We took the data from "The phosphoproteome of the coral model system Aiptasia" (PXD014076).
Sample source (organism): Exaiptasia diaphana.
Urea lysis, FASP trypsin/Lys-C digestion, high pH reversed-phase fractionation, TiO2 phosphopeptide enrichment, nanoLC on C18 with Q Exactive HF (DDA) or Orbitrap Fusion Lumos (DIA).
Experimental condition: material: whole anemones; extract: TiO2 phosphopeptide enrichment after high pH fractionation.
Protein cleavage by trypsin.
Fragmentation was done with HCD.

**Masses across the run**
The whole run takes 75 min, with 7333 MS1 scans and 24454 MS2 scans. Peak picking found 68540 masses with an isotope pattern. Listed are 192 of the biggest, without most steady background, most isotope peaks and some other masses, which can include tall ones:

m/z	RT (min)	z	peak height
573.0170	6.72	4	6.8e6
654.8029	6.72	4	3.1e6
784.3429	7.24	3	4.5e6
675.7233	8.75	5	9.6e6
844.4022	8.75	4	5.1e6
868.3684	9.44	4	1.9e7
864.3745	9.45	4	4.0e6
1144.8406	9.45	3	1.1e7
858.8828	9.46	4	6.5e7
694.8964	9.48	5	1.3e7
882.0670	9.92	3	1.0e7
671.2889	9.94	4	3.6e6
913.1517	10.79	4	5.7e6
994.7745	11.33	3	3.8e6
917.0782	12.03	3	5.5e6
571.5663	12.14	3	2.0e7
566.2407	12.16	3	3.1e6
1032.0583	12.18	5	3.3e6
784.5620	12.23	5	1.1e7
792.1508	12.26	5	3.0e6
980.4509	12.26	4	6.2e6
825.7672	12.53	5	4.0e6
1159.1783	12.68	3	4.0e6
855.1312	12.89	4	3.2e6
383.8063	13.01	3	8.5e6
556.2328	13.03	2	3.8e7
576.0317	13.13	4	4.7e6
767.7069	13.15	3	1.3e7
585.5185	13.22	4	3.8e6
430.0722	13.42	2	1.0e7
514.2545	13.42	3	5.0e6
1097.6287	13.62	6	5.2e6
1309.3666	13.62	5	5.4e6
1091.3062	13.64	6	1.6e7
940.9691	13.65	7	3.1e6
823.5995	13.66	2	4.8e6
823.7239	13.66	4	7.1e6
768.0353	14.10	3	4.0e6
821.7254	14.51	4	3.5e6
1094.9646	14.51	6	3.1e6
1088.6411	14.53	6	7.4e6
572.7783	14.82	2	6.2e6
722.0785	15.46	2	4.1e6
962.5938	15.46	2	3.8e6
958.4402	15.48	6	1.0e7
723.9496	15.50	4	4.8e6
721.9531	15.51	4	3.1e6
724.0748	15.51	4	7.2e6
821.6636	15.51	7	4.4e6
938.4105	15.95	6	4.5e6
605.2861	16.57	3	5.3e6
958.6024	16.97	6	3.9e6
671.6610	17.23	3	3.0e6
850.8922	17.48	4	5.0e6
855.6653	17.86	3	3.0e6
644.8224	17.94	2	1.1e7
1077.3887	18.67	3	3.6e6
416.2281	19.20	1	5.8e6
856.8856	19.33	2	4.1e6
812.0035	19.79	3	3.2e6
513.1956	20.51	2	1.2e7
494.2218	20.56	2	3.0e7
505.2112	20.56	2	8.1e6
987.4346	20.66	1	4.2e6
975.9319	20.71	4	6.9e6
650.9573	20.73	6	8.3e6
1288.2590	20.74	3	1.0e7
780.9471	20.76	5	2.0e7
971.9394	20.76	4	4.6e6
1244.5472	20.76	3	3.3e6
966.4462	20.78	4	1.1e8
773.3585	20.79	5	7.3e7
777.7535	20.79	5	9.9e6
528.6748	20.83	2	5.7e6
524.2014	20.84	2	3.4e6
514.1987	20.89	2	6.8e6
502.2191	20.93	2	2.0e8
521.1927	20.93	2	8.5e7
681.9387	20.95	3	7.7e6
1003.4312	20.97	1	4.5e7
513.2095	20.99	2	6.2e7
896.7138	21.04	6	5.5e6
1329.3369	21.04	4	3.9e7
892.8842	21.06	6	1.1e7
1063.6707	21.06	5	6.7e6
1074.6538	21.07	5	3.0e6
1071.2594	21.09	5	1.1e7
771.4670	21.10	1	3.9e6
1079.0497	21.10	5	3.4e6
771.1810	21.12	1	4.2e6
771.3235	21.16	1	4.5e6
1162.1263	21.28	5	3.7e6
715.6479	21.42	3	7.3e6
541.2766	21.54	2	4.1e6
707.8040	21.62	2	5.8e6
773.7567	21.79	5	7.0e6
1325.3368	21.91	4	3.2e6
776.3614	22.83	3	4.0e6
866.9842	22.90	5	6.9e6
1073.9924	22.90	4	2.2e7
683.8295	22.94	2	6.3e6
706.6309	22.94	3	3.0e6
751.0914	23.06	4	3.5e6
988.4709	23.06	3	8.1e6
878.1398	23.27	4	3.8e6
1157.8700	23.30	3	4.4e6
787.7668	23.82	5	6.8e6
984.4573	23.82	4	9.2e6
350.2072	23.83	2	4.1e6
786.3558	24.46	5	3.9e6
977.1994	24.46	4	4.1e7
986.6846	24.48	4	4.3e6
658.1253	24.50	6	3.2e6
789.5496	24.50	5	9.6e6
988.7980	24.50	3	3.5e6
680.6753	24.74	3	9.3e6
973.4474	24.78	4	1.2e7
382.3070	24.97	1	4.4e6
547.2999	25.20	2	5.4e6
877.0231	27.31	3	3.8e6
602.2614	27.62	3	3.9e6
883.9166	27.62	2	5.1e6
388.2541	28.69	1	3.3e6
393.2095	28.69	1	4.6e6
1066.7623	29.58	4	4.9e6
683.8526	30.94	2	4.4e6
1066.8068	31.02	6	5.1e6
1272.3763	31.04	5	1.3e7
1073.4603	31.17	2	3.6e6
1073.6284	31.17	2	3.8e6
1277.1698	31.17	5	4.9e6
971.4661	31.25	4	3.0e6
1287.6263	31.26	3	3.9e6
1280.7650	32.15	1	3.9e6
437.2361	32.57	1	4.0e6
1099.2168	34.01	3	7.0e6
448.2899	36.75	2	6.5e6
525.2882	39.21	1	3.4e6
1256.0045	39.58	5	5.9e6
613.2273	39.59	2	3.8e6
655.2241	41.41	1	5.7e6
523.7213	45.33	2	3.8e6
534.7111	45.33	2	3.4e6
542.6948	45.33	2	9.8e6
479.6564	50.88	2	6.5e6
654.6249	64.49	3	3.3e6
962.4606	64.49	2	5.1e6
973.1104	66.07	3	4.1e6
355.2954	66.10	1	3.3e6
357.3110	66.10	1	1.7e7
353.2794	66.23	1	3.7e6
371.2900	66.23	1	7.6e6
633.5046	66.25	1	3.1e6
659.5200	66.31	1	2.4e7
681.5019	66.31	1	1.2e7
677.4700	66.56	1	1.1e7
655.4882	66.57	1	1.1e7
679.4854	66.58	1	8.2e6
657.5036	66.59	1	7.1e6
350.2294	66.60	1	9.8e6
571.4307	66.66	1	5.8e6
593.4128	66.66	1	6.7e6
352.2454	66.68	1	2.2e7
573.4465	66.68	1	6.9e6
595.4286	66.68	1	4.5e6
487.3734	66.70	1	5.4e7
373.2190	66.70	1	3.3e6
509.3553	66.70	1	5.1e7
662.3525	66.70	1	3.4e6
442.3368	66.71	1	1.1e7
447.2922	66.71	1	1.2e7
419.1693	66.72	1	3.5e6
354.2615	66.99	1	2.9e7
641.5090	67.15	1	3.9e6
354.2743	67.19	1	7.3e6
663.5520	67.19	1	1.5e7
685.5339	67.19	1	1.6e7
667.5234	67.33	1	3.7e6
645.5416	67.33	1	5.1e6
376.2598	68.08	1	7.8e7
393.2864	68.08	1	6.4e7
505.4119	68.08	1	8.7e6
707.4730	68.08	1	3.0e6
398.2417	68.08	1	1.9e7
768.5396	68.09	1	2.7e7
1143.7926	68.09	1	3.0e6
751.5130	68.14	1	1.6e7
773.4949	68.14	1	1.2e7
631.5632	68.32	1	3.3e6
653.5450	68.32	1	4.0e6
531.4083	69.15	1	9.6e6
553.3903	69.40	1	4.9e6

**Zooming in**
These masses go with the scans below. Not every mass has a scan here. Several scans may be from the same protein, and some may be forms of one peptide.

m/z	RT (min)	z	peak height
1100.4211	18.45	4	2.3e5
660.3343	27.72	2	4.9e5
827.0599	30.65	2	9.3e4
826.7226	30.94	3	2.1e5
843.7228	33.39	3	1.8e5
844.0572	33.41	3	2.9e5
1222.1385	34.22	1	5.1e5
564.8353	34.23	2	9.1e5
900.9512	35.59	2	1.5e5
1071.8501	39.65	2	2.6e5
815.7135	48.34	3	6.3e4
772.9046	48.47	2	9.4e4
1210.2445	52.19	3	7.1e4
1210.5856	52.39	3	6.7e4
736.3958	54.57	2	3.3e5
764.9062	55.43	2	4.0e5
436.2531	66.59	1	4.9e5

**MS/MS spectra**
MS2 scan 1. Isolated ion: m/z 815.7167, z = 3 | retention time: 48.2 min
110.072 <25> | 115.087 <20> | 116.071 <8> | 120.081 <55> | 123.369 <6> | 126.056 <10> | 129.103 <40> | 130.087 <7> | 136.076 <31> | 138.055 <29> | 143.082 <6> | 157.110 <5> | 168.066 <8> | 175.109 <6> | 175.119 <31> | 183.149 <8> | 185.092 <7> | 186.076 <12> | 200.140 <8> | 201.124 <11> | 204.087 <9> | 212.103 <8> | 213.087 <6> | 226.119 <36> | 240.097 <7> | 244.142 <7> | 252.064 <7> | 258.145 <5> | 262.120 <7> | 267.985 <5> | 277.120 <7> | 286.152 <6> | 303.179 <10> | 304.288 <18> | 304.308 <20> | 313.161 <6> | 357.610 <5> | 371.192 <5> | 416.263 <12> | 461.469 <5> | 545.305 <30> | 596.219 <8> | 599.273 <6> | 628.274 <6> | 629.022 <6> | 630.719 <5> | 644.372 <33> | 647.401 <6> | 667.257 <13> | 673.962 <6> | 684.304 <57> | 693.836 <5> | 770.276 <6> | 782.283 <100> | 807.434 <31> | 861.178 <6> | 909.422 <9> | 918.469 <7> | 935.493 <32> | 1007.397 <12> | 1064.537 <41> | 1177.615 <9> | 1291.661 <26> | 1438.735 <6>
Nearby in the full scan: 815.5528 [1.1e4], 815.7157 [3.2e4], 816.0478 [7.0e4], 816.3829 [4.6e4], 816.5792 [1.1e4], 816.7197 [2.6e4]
Fragment matches: 175.12 y1 +R, 303.18 y2 +Q, 416.26 y3 +L, 545.31 y4 +E, 644.37 y5 +V, 807.43 y6 +Y, 935.49 y7 +Q, 1064.54 y8 +E, 1177.62 y9 +L, 1291.66 y10 +N, 1438.74 y11 +F, 244.14 b2 +RS, 596.22 b5 +S[Phospho]NA, 667.26 b6 +A, 782.28 b7 +D, 1007.40 b9 +PQ, 157.11 y1-H2O, 286.15 y2-NH3, 918.47 y7-NH3, 313.16 b3-H3PO4, 684.30 b7-H3PO4, 909.42 b9-H3PO4, 115.09 internal AA-CO, 143.08 internal AA, 185.09 internal DP-CO, 213.09 internal DP, 226.12 internal PQ, 262.12 internal FN, 371.19 internal LEQ, 120.08 Imm-F, 136.08 Imm-Y
Best candidate: RSS[Phospho]NAADPQFNLEQYVELQR, probability 80% or RS[Phospho]SNAADPQFNLEQYVELQR, probability 20%
These differ only in where the modification sits.
Protein: small monomeric GTPase (A0A913Y0H1)

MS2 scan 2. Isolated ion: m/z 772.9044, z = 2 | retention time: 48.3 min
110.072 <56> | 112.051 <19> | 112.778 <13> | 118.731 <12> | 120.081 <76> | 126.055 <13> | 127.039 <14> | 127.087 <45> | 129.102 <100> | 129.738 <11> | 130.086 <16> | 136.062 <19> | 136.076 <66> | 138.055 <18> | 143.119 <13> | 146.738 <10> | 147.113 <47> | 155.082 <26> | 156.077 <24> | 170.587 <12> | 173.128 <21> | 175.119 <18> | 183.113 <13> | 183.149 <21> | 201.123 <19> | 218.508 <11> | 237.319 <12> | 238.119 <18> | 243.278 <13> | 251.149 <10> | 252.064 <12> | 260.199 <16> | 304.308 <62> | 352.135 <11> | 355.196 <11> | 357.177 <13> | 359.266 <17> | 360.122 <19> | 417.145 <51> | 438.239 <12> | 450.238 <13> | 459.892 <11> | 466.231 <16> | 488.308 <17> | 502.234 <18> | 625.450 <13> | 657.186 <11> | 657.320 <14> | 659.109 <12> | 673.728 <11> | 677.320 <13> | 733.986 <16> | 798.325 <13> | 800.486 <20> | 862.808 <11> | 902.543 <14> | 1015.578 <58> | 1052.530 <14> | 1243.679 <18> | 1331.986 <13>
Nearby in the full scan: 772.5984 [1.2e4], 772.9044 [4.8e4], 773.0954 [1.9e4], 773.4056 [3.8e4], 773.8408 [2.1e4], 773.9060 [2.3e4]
Fragment matches: 147.11 y1 +K, 260.20 y2 +L, 359.27 y3 +V, 488.31 y4 +E, 800.49 y7 +ALQ, 1015.58 y9 +NT, 155.08 b2 +GP, 417.15 b4 +M[Oxidation]D, 129.10 y1-H2O, 130.09 y1-NH3, 238.12 b3-CH4SO, 466.23 b5-CH4SO, 127.09 a2, 357.18 internal QEV, 360.12 internal PM[Oxidation]D
Best candidate: GPM[Oxidation]DINTALQEVLK, probability 98%
Protein: 40S ribosomal protein S12 (A0A913WST4)

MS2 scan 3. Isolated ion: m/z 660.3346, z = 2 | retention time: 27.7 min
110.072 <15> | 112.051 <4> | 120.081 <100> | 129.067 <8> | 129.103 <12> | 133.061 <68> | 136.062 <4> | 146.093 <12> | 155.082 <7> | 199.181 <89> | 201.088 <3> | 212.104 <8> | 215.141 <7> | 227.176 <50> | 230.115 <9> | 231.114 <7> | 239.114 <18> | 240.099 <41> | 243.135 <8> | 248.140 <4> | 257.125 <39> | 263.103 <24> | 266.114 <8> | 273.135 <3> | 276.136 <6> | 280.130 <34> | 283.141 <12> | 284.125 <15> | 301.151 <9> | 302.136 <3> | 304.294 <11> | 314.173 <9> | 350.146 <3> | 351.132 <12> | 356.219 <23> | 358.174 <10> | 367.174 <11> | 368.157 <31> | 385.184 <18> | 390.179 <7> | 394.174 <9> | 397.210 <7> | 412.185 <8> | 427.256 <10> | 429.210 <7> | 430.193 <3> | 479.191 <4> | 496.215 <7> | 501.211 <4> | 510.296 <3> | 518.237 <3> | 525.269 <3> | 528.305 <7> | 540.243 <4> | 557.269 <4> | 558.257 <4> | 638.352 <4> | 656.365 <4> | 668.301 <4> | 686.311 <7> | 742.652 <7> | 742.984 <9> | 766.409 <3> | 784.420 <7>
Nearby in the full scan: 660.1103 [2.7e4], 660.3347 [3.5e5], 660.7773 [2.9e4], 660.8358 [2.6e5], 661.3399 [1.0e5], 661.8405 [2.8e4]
Fragment matches: 133.06 y1 +N, 280.13 y2 +F, 227.18 b2 +LI, 356.22 b3 +E, 427.26 b4 +A, 528.31 b5 +T, 656.37 b6 +Q, 784.42 b7 +Q, 263.10 y2-NH3, 390.18 y3-H2O, 518.24 y4-H2O, 510.30 b5-H2O, 638.35 b6-H2O, 766.41 b7-H2O, 199.18 a2, 201.09 internal EA, 212.10 internal TQ-H2O, 215.14 internal IE-CO, 230.12 internal TQ, 243.14 internal IE, 248.14 internal QF-CO, 257.13 internal QQ, 276.14 internal QF, 283.14 internal ATQ-H2O, 284.13 internal EAT-H2O, 301.15 internal ATQ, 302.14 internal EAT, 314.17 internal IEA, 358.17 internal TQQ, 385.18 internal QQQ, 429.21 internal ATQQ, 430.19 internal EATQ, 120.08 Imm-F
Best candidate: LIEATQQQQFN, probability 99%
Protein: Spectrin alpha chain (A0A913XIN2)

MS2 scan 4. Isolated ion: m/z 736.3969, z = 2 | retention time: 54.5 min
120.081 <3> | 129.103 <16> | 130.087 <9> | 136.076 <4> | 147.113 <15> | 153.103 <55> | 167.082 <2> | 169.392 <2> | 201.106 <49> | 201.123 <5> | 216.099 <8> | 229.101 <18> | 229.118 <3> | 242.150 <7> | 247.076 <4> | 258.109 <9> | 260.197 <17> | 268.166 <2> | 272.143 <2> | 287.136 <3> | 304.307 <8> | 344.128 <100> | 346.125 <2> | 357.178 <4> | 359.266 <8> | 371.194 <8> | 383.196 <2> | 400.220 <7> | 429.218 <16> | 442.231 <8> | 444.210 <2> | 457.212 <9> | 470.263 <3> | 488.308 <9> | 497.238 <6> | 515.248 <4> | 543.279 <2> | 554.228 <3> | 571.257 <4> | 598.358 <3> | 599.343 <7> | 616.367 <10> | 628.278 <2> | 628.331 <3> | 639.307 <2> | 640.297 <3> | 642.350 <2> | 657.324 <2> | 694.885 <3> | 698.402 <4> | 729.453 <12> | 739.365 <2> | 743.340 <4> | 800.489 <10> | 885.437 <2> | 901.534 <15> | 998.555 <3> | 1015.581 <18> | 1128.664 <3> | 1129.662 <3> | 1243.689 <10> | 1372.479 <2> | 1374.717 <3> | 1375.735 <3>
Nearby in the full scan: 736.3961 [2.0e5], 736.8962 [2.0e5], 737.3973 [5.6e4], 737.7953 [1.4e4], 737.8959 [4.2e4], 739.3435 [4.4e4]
Compared with scan 2, this peptide measures about 73.02 Da lighter. Shared peaks include that scan's y1, y2, y3, y4, y7 and y9. Moved by the same mass: scan 2's b4 to 344.13 (b3 here).
Fragment matches: 147.11 y1 +K, 260.20 y2 +L, 359.27 y3 +V, 488.31 y4 +E, 616.37 y5 +Q, 729.45 y6 +L, 800.49 y7 +A, 901.53 y8 +T, 1015.58 y9 +N, 1128.66 y10 +I, 1243.69 y11 +D, 229.10 b2 +PM, 344.13 b3 +D, 457.21 b4 +I, 571.26 b5 +N, 743.34 b7 +TA, 129.10 y1-H2O, 130.09 y1-NH3, 598.36 y5-H2O, 599.34 y5-NH3, 998.56 y9-NH3, 554.23 b5-NH3, 201.11 a2, 429.22 a4, 201.12 internal DI-CO, 216.10 internal NT, 229.12 internal DI, 242.15 internal LQ, 247.08 internal MD, 258.11 internal QE, 287.14 internal NTA, 357.18 internal QEV, 371.19 internal LQE, 400.22 internal INTA, 442.23 internal ALQE, 444.21 internal DINT, 470.26 internal LQEV, 1129.66 y10 isotope
Best candidate: PMDINTALQEVLK, probability 99%
Protein: 40S ribosomal protein S12 (A0A913WST4)

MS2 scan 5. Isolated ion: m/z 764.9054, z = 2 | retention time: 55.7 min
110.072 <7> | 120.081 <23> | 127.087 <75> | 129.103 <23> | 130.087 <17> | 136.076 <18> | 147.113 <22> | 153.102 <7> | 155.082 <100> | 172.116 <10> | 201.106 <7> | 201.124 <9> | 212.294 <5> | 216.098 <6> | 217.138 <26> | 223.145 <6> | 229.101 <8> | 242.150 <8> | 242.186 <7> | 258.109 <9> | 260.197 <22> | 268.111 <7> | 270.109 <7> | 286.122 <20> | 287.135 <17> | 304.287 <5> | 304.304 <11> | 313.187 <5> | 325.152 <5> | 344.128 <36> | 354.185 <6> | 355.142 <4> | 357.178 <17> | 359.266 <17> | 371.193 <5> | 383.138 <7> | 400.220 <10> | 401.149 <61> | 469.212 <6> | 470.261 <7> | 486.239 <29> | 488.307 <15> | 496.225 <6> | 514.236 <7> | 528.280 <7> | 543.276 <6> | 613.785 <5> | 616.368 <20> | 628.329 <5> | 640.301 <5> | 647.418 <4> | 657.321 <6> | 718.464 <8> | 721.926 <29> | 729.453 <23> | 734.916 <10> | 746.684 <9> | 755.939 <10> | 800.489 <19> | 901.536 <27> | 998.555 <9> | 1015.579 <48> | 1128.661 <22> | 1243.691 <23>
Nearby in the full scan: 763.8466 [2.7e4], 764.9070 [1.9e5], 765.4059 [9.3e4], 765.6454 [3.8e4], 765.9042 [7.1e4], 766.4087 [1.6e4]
Against scan 2, this peptide measures about 16.00 Da lighter. Shared peaks include scan 2's b2, y1, y2, y3, y4, y7 and y9. Moved by the same mass: that scan's b4 to 401.15.
Fragment matches: 147.11 y1 +K, 260.20 y2 +L, 359.27 y3 +V, 488.31 y4 +E, 616.37 y5 +Q, 729.45 y6 +L, 800.49 y7 +A, 901.54 y8 +T, 1015.58 y9 +N, 1128.66 y10 +I, 1243.69 y11 +D, 155.08 b2 +GP, 286.12 b3 +M, 401.15 b4 +D, 514.24 b5 +I, 129.10 y1-H2O, 130.09 y1-NH3, 242.19 y2-H2O, 998.56 y9-NH3, 268.11 b3-H2O, 383.14 b4-H2O, 496.23 b5-H2O, 127.09 a2, 486.24 a5, 201.11 internal PM-CO, 216.10 internal NT, 229.10 internal PM, 242.15 internal LQ, 258.11 internal QE, 287.14 internal NTA, 313.19 internal ALQ, 344.13 internal PMD, 357.18 internal QEV, 371.19 internal LQE, 400.22 internal INTA, 470.26 internal LQEV
Best candidate: GPMDINTALQEVLK, probability 99%
Protein: 40S ribosomal protein S12 (A0A913WST4)

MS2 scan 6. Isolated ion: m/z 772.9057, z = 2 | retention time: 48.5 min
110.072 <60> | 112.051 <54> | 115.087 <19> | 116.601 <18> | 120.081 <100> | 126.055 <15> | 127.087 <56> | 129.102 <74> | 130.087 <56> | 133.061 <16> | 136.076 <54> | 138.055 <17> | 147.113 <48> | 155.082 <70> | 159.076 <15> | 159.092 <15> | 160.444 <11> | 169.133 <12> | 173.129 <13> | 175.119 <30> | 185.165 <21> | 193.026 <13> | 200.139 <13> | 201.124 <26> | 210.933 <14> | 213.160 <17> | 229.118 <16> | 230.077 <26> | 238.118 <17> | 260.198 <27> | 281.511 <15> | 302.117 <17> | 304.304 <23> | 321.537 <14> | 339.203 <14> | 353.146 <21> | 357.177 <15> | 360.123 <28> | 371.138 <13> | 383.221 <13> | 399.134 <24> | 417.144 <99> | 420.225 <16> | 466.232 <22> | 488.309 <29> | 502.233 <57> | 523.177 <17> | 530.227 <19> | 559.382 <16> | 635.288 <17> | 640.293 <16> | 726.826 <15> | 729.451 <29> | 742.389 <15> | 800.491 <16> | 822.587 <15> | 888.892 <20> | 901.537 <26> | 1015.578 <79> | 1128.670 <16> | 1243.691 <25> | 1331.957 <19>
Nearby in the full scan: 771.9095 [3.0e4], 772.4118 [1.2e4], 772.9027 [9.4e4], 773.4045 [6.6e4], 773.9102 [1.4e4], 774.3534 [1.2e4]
Same precursor as scan 2 and at about the same time. Recurring here: scan 2's b2, b4, y1, y2, y4, y7 and y9.
Fragment matches: 147.11 y1 +K, 260.20 y2 +L, 488.31 y4 +EV, 729.45 y6 +LQ, 800.49 y7 +A, 901.54 y8 +T, 1015.58 y9 +N, 1128.67 y10 +I, 1243.69 y11 +D, 155.08 b2 +GP, 302.12 b3 +M[Oxidation], 417.14 b4 +D, 530.23 b5 +I, 129.10 y1-H2O, 130.09 y1-NH3, 238.12 b3-CH4SO, 353.15 b4-CH4SO, 399.13 b4-H2O, 466.23 b5-CH4SO, 127.09 a2, 502.23 a5, 357.18 internal QEV, 360.12 internal PM[Oxidation]D
Best candidate: GPM[Oxidation]DINTALQEVLK, probability 99%
Protein: 40S ribosomal protein S12 (A0A913WST4)

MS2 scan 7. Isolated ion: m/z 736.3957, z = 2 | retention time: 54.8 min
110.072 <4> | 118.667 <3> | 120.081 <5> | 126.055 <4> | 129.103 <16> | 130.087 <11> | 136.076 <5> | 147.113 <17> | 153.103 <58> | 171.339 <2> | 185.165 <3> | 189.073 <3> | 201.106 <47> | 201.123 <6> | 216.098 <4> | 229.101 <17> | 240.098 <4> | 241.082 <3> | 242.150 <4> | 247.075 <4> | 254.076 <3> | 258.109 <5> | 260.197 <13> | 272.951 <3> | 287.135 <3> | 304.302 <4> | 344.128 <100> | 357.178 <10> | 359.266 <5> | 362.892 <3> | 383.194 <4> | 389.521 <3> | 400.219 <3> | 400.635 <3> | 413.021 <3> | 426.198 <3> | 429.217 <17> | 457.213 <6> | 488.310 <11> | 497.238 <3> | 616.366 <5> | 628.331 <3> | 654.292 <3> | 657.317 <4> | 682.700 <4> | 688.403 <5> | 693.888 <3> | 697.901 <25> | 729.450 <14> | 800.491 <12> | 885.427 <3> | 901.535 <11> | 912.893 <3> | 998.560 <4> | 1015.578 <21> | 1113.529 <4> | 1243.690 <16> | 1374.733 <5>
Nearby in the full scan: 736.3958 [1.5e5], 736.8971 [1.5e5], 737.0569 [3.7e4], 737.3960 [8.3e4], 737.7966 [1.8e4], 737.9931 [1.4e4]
The same precursor as scan 4 and at about the same time. Recurring here: that scan's y3, y4, y5, y6, y7, y8, y9 and y11.
Fragment matches: 147.11 y1 +K, 260.20 y2 +L, 359.27 y3 +V, 488.31 y4 +E, 616.37 y5 +Q, 729.45 y6 +L, 800.49 y7 +A, 901.54 y8 +T, 1015.58 y9 +N, 1243.69 y11 +DI, 1374.73 y12 +M, 229.10 b2 +PM, 344.13 b3 +D, 457.21 b4 +I, 1113.53 b10, 129.10 y1-H2O, 130.09 y1-NH3, 998.56 y9-NH3, 654.29 b6-H2O, 201.11 a2, 429.22 a4, 216.10 internal NT, 240.10 internal QE-H2O, 242.15 internal LQ, 247.08 internal MD, 258.11 internal QE, 287.14 internal NTA, 357.18 internal QEV, 400.22 internal INTA
Best candidate: PMDINTALQEVLK, probability 99%
Protein: 40S ribosomal protein S12 (A0A913WST4)

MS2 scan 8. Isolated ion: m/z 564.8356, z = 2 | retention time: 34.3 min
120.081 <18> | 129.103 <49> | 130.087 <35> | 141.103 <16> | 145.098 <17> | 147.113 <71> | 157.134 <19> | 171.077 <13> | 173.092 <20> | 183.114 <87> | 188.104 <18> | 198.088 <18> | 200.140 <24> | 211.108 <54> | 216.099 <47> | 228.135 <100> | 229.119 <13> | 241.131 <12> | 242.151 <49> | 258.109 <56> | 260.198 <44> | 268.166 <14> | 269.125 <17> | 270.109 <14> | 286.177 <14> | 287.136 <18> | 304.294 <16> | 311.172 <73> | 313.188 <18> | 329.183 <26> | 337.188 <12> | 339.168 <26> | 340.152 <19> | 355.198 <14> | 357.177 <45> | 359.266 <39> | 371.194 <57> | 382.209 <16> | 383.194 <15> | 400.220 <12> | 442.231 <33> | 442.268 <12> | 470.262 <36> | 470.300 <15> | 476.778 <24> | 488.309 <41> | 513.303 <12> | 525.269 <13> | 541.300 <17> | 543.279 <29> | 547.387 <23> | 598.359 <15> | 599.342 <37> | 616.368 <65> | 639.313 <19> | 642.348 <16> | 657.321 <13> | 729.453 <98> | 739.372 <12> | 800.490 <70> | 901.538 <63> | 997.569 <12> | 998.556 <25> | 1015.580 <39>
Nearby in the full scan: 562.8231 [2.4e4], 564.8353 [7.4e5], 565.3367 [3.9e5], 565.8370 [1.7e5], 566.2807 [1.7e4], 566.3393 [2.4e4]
Relative to scan 7, the neutral mass is about 343.12 Da lighter. Recurring here: scan 7's y2, y3, y4, y5, y6, y7, y8 and y9.
Fragment matches: 147.11 y1 +K, 260.20 y2 +L, 359.27 y3 +V, 488.31 y4 +E, 616.37 y5 +Q, 729.45 y6 +L, 800.49 y7 +A, 901.54 y8 +T, 1015.58 y9 +N, 228.14 b2 +IN, 329.18 b3 +T, 400.22 b4 +A, 513.30 b5 +L, 129.10 y1-H2O, 130.09 y1-NH3, 470.30 y4-H2O, 598.36 y5-H2O, 599.34 y5-NH3, 442.27 y8-H2O++, 997.57 y9-H2O, 998.56 y9-NH3, 211.11 b2-NH3, 311.17 b3-H2O, 382.21 b4-H2O, 383.19 b4-NH3, 200.14 a2, 145.10 internal TA-CO, 173.09 internal TA, 188.10 internal NT-CO, 198.09 internal NT-H2O, 216.10 internal NT, 229.12 internal EV, 242.15 internal LQ, 258.11 internal QE, 268.17 internal TAL-H2O, 269.13 internal NTA-H2O, 286.18 internal TAL, 287.14 internal NTA, 313.19 internal ALQ, 339.17 internal QEV-H2O, 357.18 internal QEV, 371.19 internal LQE, 442.23 internal ALQE, 470.26 internal LQEV
Best candidate: INTALQEVLK, probability 99%
Protein: 40S ribosomal protein S12 (A0A913WST4)

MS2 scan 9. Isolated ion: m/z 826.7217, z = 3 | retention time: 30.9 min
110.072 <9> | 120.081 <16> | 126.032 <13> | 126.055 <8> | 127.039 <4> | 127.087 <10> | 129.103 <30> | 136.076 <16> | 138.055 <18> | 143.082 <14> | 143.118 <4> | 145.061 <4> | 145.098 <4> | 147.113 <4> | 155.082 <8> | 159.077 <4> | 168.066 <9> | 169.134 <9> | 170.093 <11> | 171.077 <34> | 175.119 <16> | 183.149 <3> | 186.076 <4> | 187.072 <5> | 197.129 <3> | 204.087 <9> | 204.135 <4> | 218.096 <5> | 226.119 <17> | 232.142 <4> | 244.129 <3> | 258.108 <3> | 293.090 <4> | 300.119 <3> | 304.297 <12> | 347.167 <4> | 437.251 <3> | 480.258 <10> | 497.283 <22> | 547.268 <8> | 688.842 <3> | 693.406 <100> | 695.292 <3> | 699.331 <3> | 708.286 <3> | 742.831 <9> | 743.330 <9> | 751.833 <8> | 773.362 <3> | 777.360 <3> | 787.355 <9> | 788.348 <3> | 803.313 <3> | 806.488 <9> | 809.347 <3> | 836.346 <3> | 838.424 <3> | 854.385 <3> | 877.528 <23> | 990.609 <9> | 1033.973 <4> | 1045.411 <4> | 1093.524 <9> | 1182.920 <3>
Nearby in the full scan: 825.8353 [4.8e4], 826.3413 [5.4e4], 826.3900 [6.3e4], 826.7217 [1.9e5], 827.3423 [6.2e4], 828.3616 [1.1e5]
Fragment matches: 175.12 y1 +R, 497.28 y4 +PPQ, 693.41 y6 +PV, 806.49 y7 +I, 877.53 y8 +A, 990.61 y9 +L, 145.06 b2 +SG, 836.35 b15++, 480.26 y4-NH3, 1093.52 y19-H2O++, 1045.41 b10-H3PO4, 695.29 b13-H3PO4++, 751.83 b14-H3PO4++, 787.36 b15-H3PO4++
Best candidate: SGEDS[Phospho]TDKQDTDKLAIPVPPQR selected as M+1, probability 45% or SGEDST[Phospho]DKQDTDKLAIPVPPQR selected as M+1, probability 20% or S[Phospho]GEDSTDKQDTDKLAIPVPPQR selected as M+1, probability 15% or SGEDSTDKQDT[Phospho]DKLAIPVPPQR selected as M+1, probability 5%
These differ only in where the modification sits.
Protein: Phosphodiesterase (A0A913WT47)

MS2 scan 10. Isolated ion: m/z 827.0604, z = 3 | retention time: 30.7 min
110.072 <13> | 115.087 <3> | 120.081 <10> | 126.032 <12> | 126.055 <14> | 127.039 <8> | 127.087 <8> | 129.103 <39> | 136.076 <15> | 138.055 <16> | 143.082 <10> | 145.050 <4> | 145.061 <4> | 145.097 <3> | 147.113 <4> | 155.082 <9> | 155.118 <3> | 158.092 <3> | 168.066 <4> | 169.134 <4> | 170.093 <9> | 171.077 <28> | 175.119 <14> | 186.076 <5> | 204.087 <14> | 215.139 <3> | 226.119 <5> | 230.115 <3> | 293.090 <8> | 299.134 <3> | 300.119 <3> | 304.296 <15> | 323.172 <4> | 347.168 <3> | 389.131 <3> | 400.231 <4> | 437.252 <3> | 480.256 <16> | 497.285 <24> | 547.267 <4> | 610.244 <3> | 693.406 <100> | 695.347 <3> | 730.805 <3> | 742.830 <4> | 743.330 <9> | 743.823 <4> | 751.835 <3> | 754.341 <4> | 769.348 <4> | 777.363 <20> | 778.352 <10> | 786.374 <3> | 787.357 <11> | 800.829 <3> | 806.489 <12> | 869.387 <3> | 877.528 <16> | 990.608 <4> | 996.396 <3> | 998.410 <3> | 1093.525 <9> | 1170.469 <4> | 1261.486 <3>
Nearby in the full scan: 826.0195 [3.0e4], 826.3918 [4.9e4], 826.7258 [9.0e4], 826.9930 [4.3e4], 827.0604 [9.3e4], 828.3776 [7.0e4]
Fragment matches: 175.12 y1 +R, 400.23 y3 +PQ, 497.29 y4 +P, 693.41 y6 +PV, 806.49 y7 +I, 877.53 y8 +A, 990.61 y9 +L, 145.06 b2 +SG, 389.13 b4 +ED, 800.83 b14++, 158.09 y1-NH3, 480.26 y4-NH3, 1093.53 y19-H2O++, 1261.49 b12-H3PO4, 751.84 b14-H3PO4++, 787.36 b15-H3PO4++, 323.17 internal PPQ
Best candidate: SGEDS[Phospho]TDKQDTDKLAIPVPPQR selected as M+2, probability 45% or SGEDSTDKQDT[Phospho]DKLAIPVPPQR selected as M+2, probability 25% or SGEDST[Phospho]DKQDTDKLAIPVPPQR selected as M+2, probability 20%
These differ only in where the modification sits.
Protein: Phosphodiesterase (A0A913WT47)

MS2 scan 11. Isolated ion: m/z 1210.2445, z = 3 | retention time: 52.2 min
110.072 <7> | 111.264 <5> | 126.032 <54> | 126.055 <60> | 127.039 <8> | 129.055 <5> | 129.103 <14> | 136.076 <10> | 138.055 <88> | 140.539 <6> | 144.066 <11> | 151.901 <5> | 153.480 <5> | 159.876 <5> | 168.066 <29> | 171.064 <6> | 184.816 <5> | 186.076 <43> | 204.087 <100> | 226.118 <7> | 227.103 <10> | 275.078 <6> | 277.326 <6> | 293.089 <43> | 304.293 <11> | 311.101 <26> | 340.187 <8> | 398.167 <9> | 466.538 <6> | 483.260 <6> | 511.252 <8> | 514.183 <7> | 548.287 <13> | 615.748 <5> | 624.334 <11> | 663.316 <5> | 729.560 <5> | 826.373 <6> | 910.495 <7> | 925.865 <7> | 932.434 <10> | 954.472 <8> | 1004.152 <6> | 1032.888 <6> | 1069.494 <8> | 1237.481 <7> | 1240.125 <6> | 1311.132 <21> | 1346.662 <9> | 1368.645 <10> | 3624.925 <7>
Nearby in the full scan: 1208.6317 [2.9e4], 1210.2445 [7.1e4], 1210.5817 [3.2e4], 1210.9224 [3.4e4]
Fragment matches: 548.29 y4, 663.32 y5 +D, 826.37 y6 +Y, 954.47 y7 +K, 1069.49 y8 +D, 1368.65 y11 +ALD, 1311.13 y22++, 1346.66 y23++ +A, 932.43 y15-H2O++, 398.17 b4-H3PO4, 511.25 b5-H3PO4, 624.33 b6-H3PO4, 910.50 b9-H3PO4, 136.08 Imm-Y
Best candidate: AS[Phospho]QELLSKAPEIDSVVQ[Deamidated]QQQALDDKYDELMR, probability 25% or AS[Phospho]QELLSKAPEIDSVVQQQQ[Deamidated]ALDDKYDELMR, probability 20% or AS[Phospho]QELLSKAPEIDSVVQQ[Deamidated]QQALDDKYDELMR, probability 20% or AS[Phospho]QELLSKAPEIDSVVQQQ[Deamidated]QALDDKYDELMR, probability 20%
Protein: Spectrin alpha chain (A0A913XIN2)

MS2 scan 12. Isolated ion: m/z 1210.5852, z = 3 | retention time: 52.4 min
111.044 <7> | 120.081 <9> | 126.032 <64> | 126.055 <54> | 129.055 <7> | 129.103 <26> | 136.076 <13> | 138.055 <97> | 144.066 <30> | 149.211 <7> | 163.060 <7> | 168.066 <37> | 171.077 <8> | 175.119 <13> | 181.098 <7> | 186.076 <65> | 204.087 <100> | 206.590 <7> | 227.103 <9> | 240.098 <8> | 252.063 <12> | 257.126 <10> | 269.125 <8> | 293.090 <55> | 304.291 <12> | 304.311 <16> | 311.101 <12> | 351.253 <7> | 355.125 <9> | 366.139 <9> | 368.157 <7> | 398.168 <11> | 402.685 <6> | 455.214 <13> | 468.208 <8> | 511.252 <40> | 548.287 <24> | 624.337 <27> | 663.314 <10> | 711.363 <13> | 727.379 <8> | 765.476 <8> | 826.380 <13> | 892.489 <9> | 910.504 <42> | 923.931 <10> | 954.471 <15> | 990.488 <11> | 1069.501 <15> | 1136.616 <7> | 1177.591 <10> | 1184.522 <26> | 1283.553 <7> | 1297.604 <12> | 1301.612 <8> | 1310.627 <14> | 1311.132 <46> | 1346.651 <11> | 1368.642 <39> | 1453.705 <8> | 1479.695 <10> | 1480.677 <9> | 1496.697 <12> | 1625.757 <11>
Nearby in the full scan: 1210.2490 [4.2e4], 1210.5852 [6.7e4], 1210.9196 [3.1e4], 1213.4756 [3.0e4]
Fragment matches: 175.12 y1 +R, 548.29 y4 +ELM, 663.31 y5 +D, 826.38 y6 +Y, 954.47 y7 +K, 1069.50 y8 +D, 1184.52 y9 +D, 1297.60 y10 +L, 1368.64 y11 +A, 1496.70 y12 +Q, 990.49 y16++, 1310.63 y22++, 1453.71 y25++ +SKA, 1479.70 y12-NH3, 1301.61 y22-H2O++, 269.13 b3-H3PO4, 398.17 b4-H3PO4, 511.25 b5-H3PO4, 624.34 b6-H3PO4, 711.36 b7-H3PO4, 910.50 b9-H3PO4, 1136.62 b11-H3PO4, 455.21 internal PEID, 136.08 Imm-Y, 1311.13 y22++ isotope
Best candidate: AS[Phospho]QELLSKAPEIDSVVQQQQALDDKYDELMR selected as M+2, probability 95%
Protein: Spectrin alpha chain (A0A913XIN2)

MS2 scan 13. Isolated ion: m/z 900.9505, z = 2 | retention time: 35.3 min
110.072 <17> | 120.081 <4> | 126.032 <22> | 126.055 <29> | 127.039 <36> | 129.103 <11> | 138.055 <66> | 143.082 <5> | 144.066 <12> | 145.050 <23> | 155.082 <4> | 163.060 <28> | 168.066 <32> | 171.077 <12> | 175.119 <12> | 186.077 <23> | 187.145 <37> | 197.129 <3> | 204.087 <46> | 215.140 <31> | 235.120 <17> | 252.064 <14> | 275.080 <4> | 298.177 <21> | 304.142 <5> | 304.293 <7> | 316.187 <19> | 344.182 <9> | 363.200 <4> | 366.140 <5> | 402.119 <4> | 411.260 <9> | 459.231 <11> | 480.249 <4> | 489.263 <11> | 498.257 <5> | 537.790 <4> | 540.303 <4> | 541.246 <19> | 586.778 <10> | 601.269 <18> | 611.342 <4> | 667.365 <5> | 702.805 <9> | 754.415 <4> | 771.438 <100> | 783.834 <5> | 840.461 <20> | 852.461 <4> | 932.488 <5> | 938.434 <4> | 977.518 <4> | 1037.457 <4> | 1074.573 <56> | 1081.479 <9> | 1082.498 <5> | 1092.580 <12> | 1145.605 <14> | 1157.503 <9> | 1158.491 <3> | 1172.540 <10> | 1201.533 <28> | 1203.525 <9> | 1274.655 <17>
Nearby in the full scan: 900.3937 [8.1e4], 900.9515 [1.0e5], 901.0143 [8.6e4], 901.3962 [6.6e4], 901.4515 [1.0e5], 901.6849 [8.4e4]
Fragment matches: 175.12 y1 +R, 363.20 y3 +ST, 771.44 y7, 938.43 y8 +S[Phospho], 1172.54 y10 +PH, 586.78 y10++, 215.14 b2 +TL, 316.19 b3 +T, 754.42 y7-NH3, 840.46 y8-H3PO4, 977.52 y9-H3PO4, 489.26 y9-H3PO4++, 1074.57 y10-H3PO4, 537.79 y10-H3PO4++, 1145.61 y11-H3PO4, 1274.66 y12-H3PO4, 197.13 b2-H2O, 298.18 b3-H2O, 411.26 b4-H2O, 540.30 b5-H2O, 611.34 b6-H2O, 932.49 b9-H3PO4, 187.15 a2, 235.12 internal PH, 344.18 internal TIE, 402.12 internal PHS[Phospho], 110.07 Imm-H
Best candidate: TLTIEAPHS[Phospho]PPTLSTR, probability 99%
Protein: SH2 domain-containing protein (A0A913WW29)

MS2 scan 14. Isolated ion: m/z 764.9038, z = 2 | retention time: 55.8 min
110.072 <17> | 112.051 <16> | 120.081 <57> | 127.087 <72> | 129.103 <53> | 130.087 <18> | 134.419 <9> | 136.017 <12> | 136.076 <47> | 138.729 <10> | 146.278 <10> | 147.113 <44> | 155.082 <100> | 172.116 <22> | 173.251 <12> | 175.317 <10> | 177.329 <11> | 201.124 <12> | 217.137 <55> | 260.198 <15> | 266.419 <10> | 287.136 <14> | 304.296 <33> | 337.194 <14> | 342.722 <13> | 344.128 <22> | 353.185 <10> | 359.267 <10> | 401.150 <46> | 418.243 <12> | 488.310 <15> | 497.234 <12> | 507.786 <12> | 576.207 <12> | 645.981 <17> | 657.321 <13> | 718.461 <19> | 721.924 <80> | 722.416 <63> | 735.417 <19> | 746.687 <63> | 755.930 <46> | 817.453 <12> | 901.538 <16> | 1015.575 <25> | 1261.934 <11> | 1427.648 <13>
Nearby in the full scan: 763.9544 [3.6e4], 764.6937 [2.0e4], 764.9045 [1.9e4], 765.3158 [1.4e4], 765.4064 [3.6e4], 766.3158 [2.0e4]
Same precursor as scan 5 and at about the same time. Shared peaks include scan 5's b2, b4, y1, y2, y3, y4, y8 and y9.
Fragment matches: 147.11 y1 +K, 260.20 y2 +L, 359.27 y3 +V, 488.31 y4 +E, 901.54 y8, 1015.58 y9 +N, 155.08 b2 +GP, 401.15 b4 +MD, 129.10 y1-H2O, 130.09 y1-NH3, 127.09 a2, 287.14 internal NTA, 344.13 internal PMD
Best candidate: GPMDINTALQEVLK, probability 99%
Protein: 40S ribosomal protein S12 (A0A913WST4)

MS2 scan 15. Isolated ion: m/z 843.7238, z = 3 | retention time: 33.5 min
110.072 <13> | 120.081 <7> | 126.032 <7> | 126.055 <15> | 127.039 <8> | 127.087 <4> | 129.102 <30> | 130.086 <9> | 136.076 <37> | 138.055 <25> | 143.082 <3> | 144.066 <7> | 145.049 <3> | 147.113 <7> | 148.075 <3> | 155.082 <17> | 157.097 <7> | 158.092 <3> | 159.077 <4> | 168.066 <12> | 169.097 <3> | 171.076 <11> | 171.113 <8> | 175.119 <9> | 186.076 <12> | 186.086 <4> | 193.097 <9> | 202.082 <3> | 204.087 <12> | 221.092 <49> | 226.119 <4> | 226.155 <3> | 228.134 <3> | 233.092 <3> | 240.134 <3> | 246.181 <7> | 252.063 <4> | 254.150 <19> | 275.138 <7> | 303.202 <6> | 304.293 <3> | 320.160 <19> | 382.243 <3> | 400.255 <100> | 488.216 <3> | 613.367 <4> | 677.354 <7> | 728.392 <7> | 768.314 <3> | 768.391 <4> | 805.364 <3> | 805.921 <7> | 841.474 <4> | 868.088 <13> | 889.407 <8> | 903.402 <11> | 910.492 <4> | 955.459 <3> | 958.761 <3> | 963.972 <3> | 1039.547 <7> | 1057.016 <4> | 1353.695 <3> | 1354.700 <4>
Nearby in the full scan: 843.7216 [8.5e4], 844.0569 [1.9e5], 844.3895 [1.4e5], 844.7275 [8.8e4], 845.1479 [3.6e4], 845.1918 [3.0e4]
Fragment matches: 147.11 y1 +K, 246.18 y2 +V, 303.20 y3 +G, 400.26 y4 +P, 613.37 y6 +NV, 728.39 y7 +D, 841.47 y8 +L, 221.09 b2 +YG, 320.16 b3 +V, 129.10 y1-H2O, 130.09 y1-NH3, 382.24 y4-H2O, 910.49 y9-H3PO4, 1039.55 y10-H3PO4, 1353.70 y13-H3PO4, 677.35 y13-H3PO4++, 805.92 y16-H3PO4++, 963.97 y19-H3PO4++, 488.22 b5-NH3, 193.10 a2, 127.09 internal PG-CO, 155.08 internal PG, 157.10 internal GV, 158.09 internal AN-CO, 171.11 internal VA, 186.09 internal AN, 202.08 internal NS, 228.13 internal GVA, 254.15 internal VPG, 136.08 Imm-Y, 1354.70 y13-H3PO4 isotope
Best candidate: YGVANSNDSGIGEKES[Phospho]LDNVPGVK, probability 99%
Protein: protein-tyrosine-phosphatase (A0A913YGL6)

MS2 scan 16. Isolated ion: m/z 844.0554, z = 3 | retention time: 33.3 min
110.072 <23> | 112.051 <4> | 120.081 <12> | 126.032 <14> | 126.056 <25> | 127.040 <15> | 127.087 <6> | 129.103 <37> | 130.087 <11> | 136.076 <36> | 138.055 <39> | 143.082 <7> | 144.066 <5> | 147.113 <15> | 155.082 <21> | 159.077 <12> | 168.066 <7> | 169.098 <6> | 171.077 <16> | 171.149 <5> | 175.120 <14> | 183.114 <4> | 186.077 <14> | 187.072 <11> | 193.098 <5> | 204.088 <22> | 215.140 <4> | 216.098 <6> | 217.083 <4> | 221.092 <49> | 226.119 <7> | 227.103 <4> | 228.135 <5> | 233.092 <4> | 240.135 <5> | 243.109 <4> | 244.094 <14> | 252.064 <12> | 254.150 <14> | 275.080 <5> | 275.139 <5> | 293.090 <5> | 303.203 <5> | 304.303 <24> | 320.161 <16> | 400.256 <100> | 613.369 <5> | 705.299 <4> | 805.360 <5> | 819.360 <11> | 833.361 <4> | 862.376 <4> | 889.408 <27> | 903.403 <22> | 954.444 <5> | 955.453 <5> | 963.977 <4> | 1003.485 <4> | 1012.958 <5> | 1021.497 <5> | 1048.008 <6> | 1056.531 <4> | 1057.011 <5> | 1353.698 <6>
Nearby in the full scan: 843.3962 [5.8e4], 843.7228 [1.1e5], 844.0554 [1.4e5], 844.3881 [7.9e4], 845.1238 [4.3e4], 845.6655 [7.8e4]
Fragment matches: 147.11 y1 +K, 303.20 y3 +GV, 400.26 y4 +P, 613.37 y6 +NV, 1012.96 y19++, 221.09 b2 +YG, 320.16 b3 +V, 129.10 y1-H2O, 130.09 y1-NH3, 1353.70 y13-H3PO4, 963.98 y19-H3PO4++, 193.10 a2, 228.14 internal GVA, 254.15 internal VPG, 136.08 Imm-Y
Best candidate: YGVANSNDSGIGEKES[Phospho]LDNVPGVK selected as M+1, probability 85%
Protein: protein-tyrosine-phosphatase (A0A913YGL6)

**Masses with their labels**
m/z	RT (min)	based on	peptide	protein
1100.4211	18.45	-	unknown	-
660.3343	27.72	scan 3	LIEATQQQQFN	Spectrin alpha chain (A0A913XIN2)
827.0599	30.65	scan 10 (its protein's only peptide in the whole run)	SGEDS[Phospho]TDKQDTDKLAIPVPPQR selected as M+2 (site uncertain)	Phosphodiesterase (A0A913WT47) (rests on one peptide)
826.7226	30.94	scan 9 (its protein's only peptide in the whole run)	SGEDS[Phospho]TDKQDTDKLAIPVPPQR selected as M+1 (site uncertain)	Phosphodiesterase (A0A913WT47) (rests on one peptide)
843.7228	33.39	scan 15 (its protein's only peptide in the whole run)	YGVANSNDSGIGEKES[Phospho]LDNVPGVK	protein-tyrosine-phosphatase (A0A913YGL6) (rests on one peptide)
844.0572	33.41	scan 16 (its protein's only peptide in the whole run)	YGVANSNDSGIGEKES[Phospho]LDNVPGVK selected as M+1	protein-tyrosine-phosphatase (A0A913YGL6) (rests on one peptide)
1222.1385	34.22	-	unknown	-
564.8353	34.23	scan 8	INTALQEVLK	40S ribosomal protein S12 (A0A913WST4)
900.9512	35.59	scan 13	TLTIEAPHS[Phospho]PPTLSTR	SH2 domain-containing protein (A0A913WW29)
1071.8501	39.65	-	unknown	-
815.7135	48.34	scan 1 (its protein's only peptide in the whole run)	RSS[Phospho]NAADPQFNLEQYVELQR (site uncertain)	small monomeric GTPase (A0A913Y0H1) (rests on one peptide)
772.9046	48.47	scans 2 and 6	GPM[Oxidation]DINTALQEVLK	40S ribosomal protein S12 (A0A913WST4)
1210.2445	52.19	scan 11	AS[Phospho]QELLSKAPEIDSVVQ[Deamidated]QQQALDDKYDELMR (uncertain)	Spectrin alpha chain (A0A913XIN2)
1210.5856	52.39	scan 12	AS[Phospho]QELLSKAPEIDSVVQQQQALDDKYDELMR selected as M+2	Spectrin alpha chain (A0A913XIN2)
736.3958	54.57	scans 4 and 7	PMDINTALQEVLK	40S ribosomal protein S12 (A0A913WST4)
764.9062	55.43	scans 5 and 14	GPMDINTALQEVLK	40S ribosomal protein S12 (A0A913WST4)
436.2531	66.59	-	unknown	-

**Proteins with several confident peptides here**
- Scans 2, 4, 5, 6, 7, 8 and 14: 3 peptides of 40S ribosomal protein S12 (A0A913WST4). These scans cover residues 16-29 of its 140 residues.
- Scans 3, 11 and 12: 2 peptides of Spectrin alpha chain (A0A913XIN2). These scans cover residues 678-688 and 1031-1061 of its 2413 residues.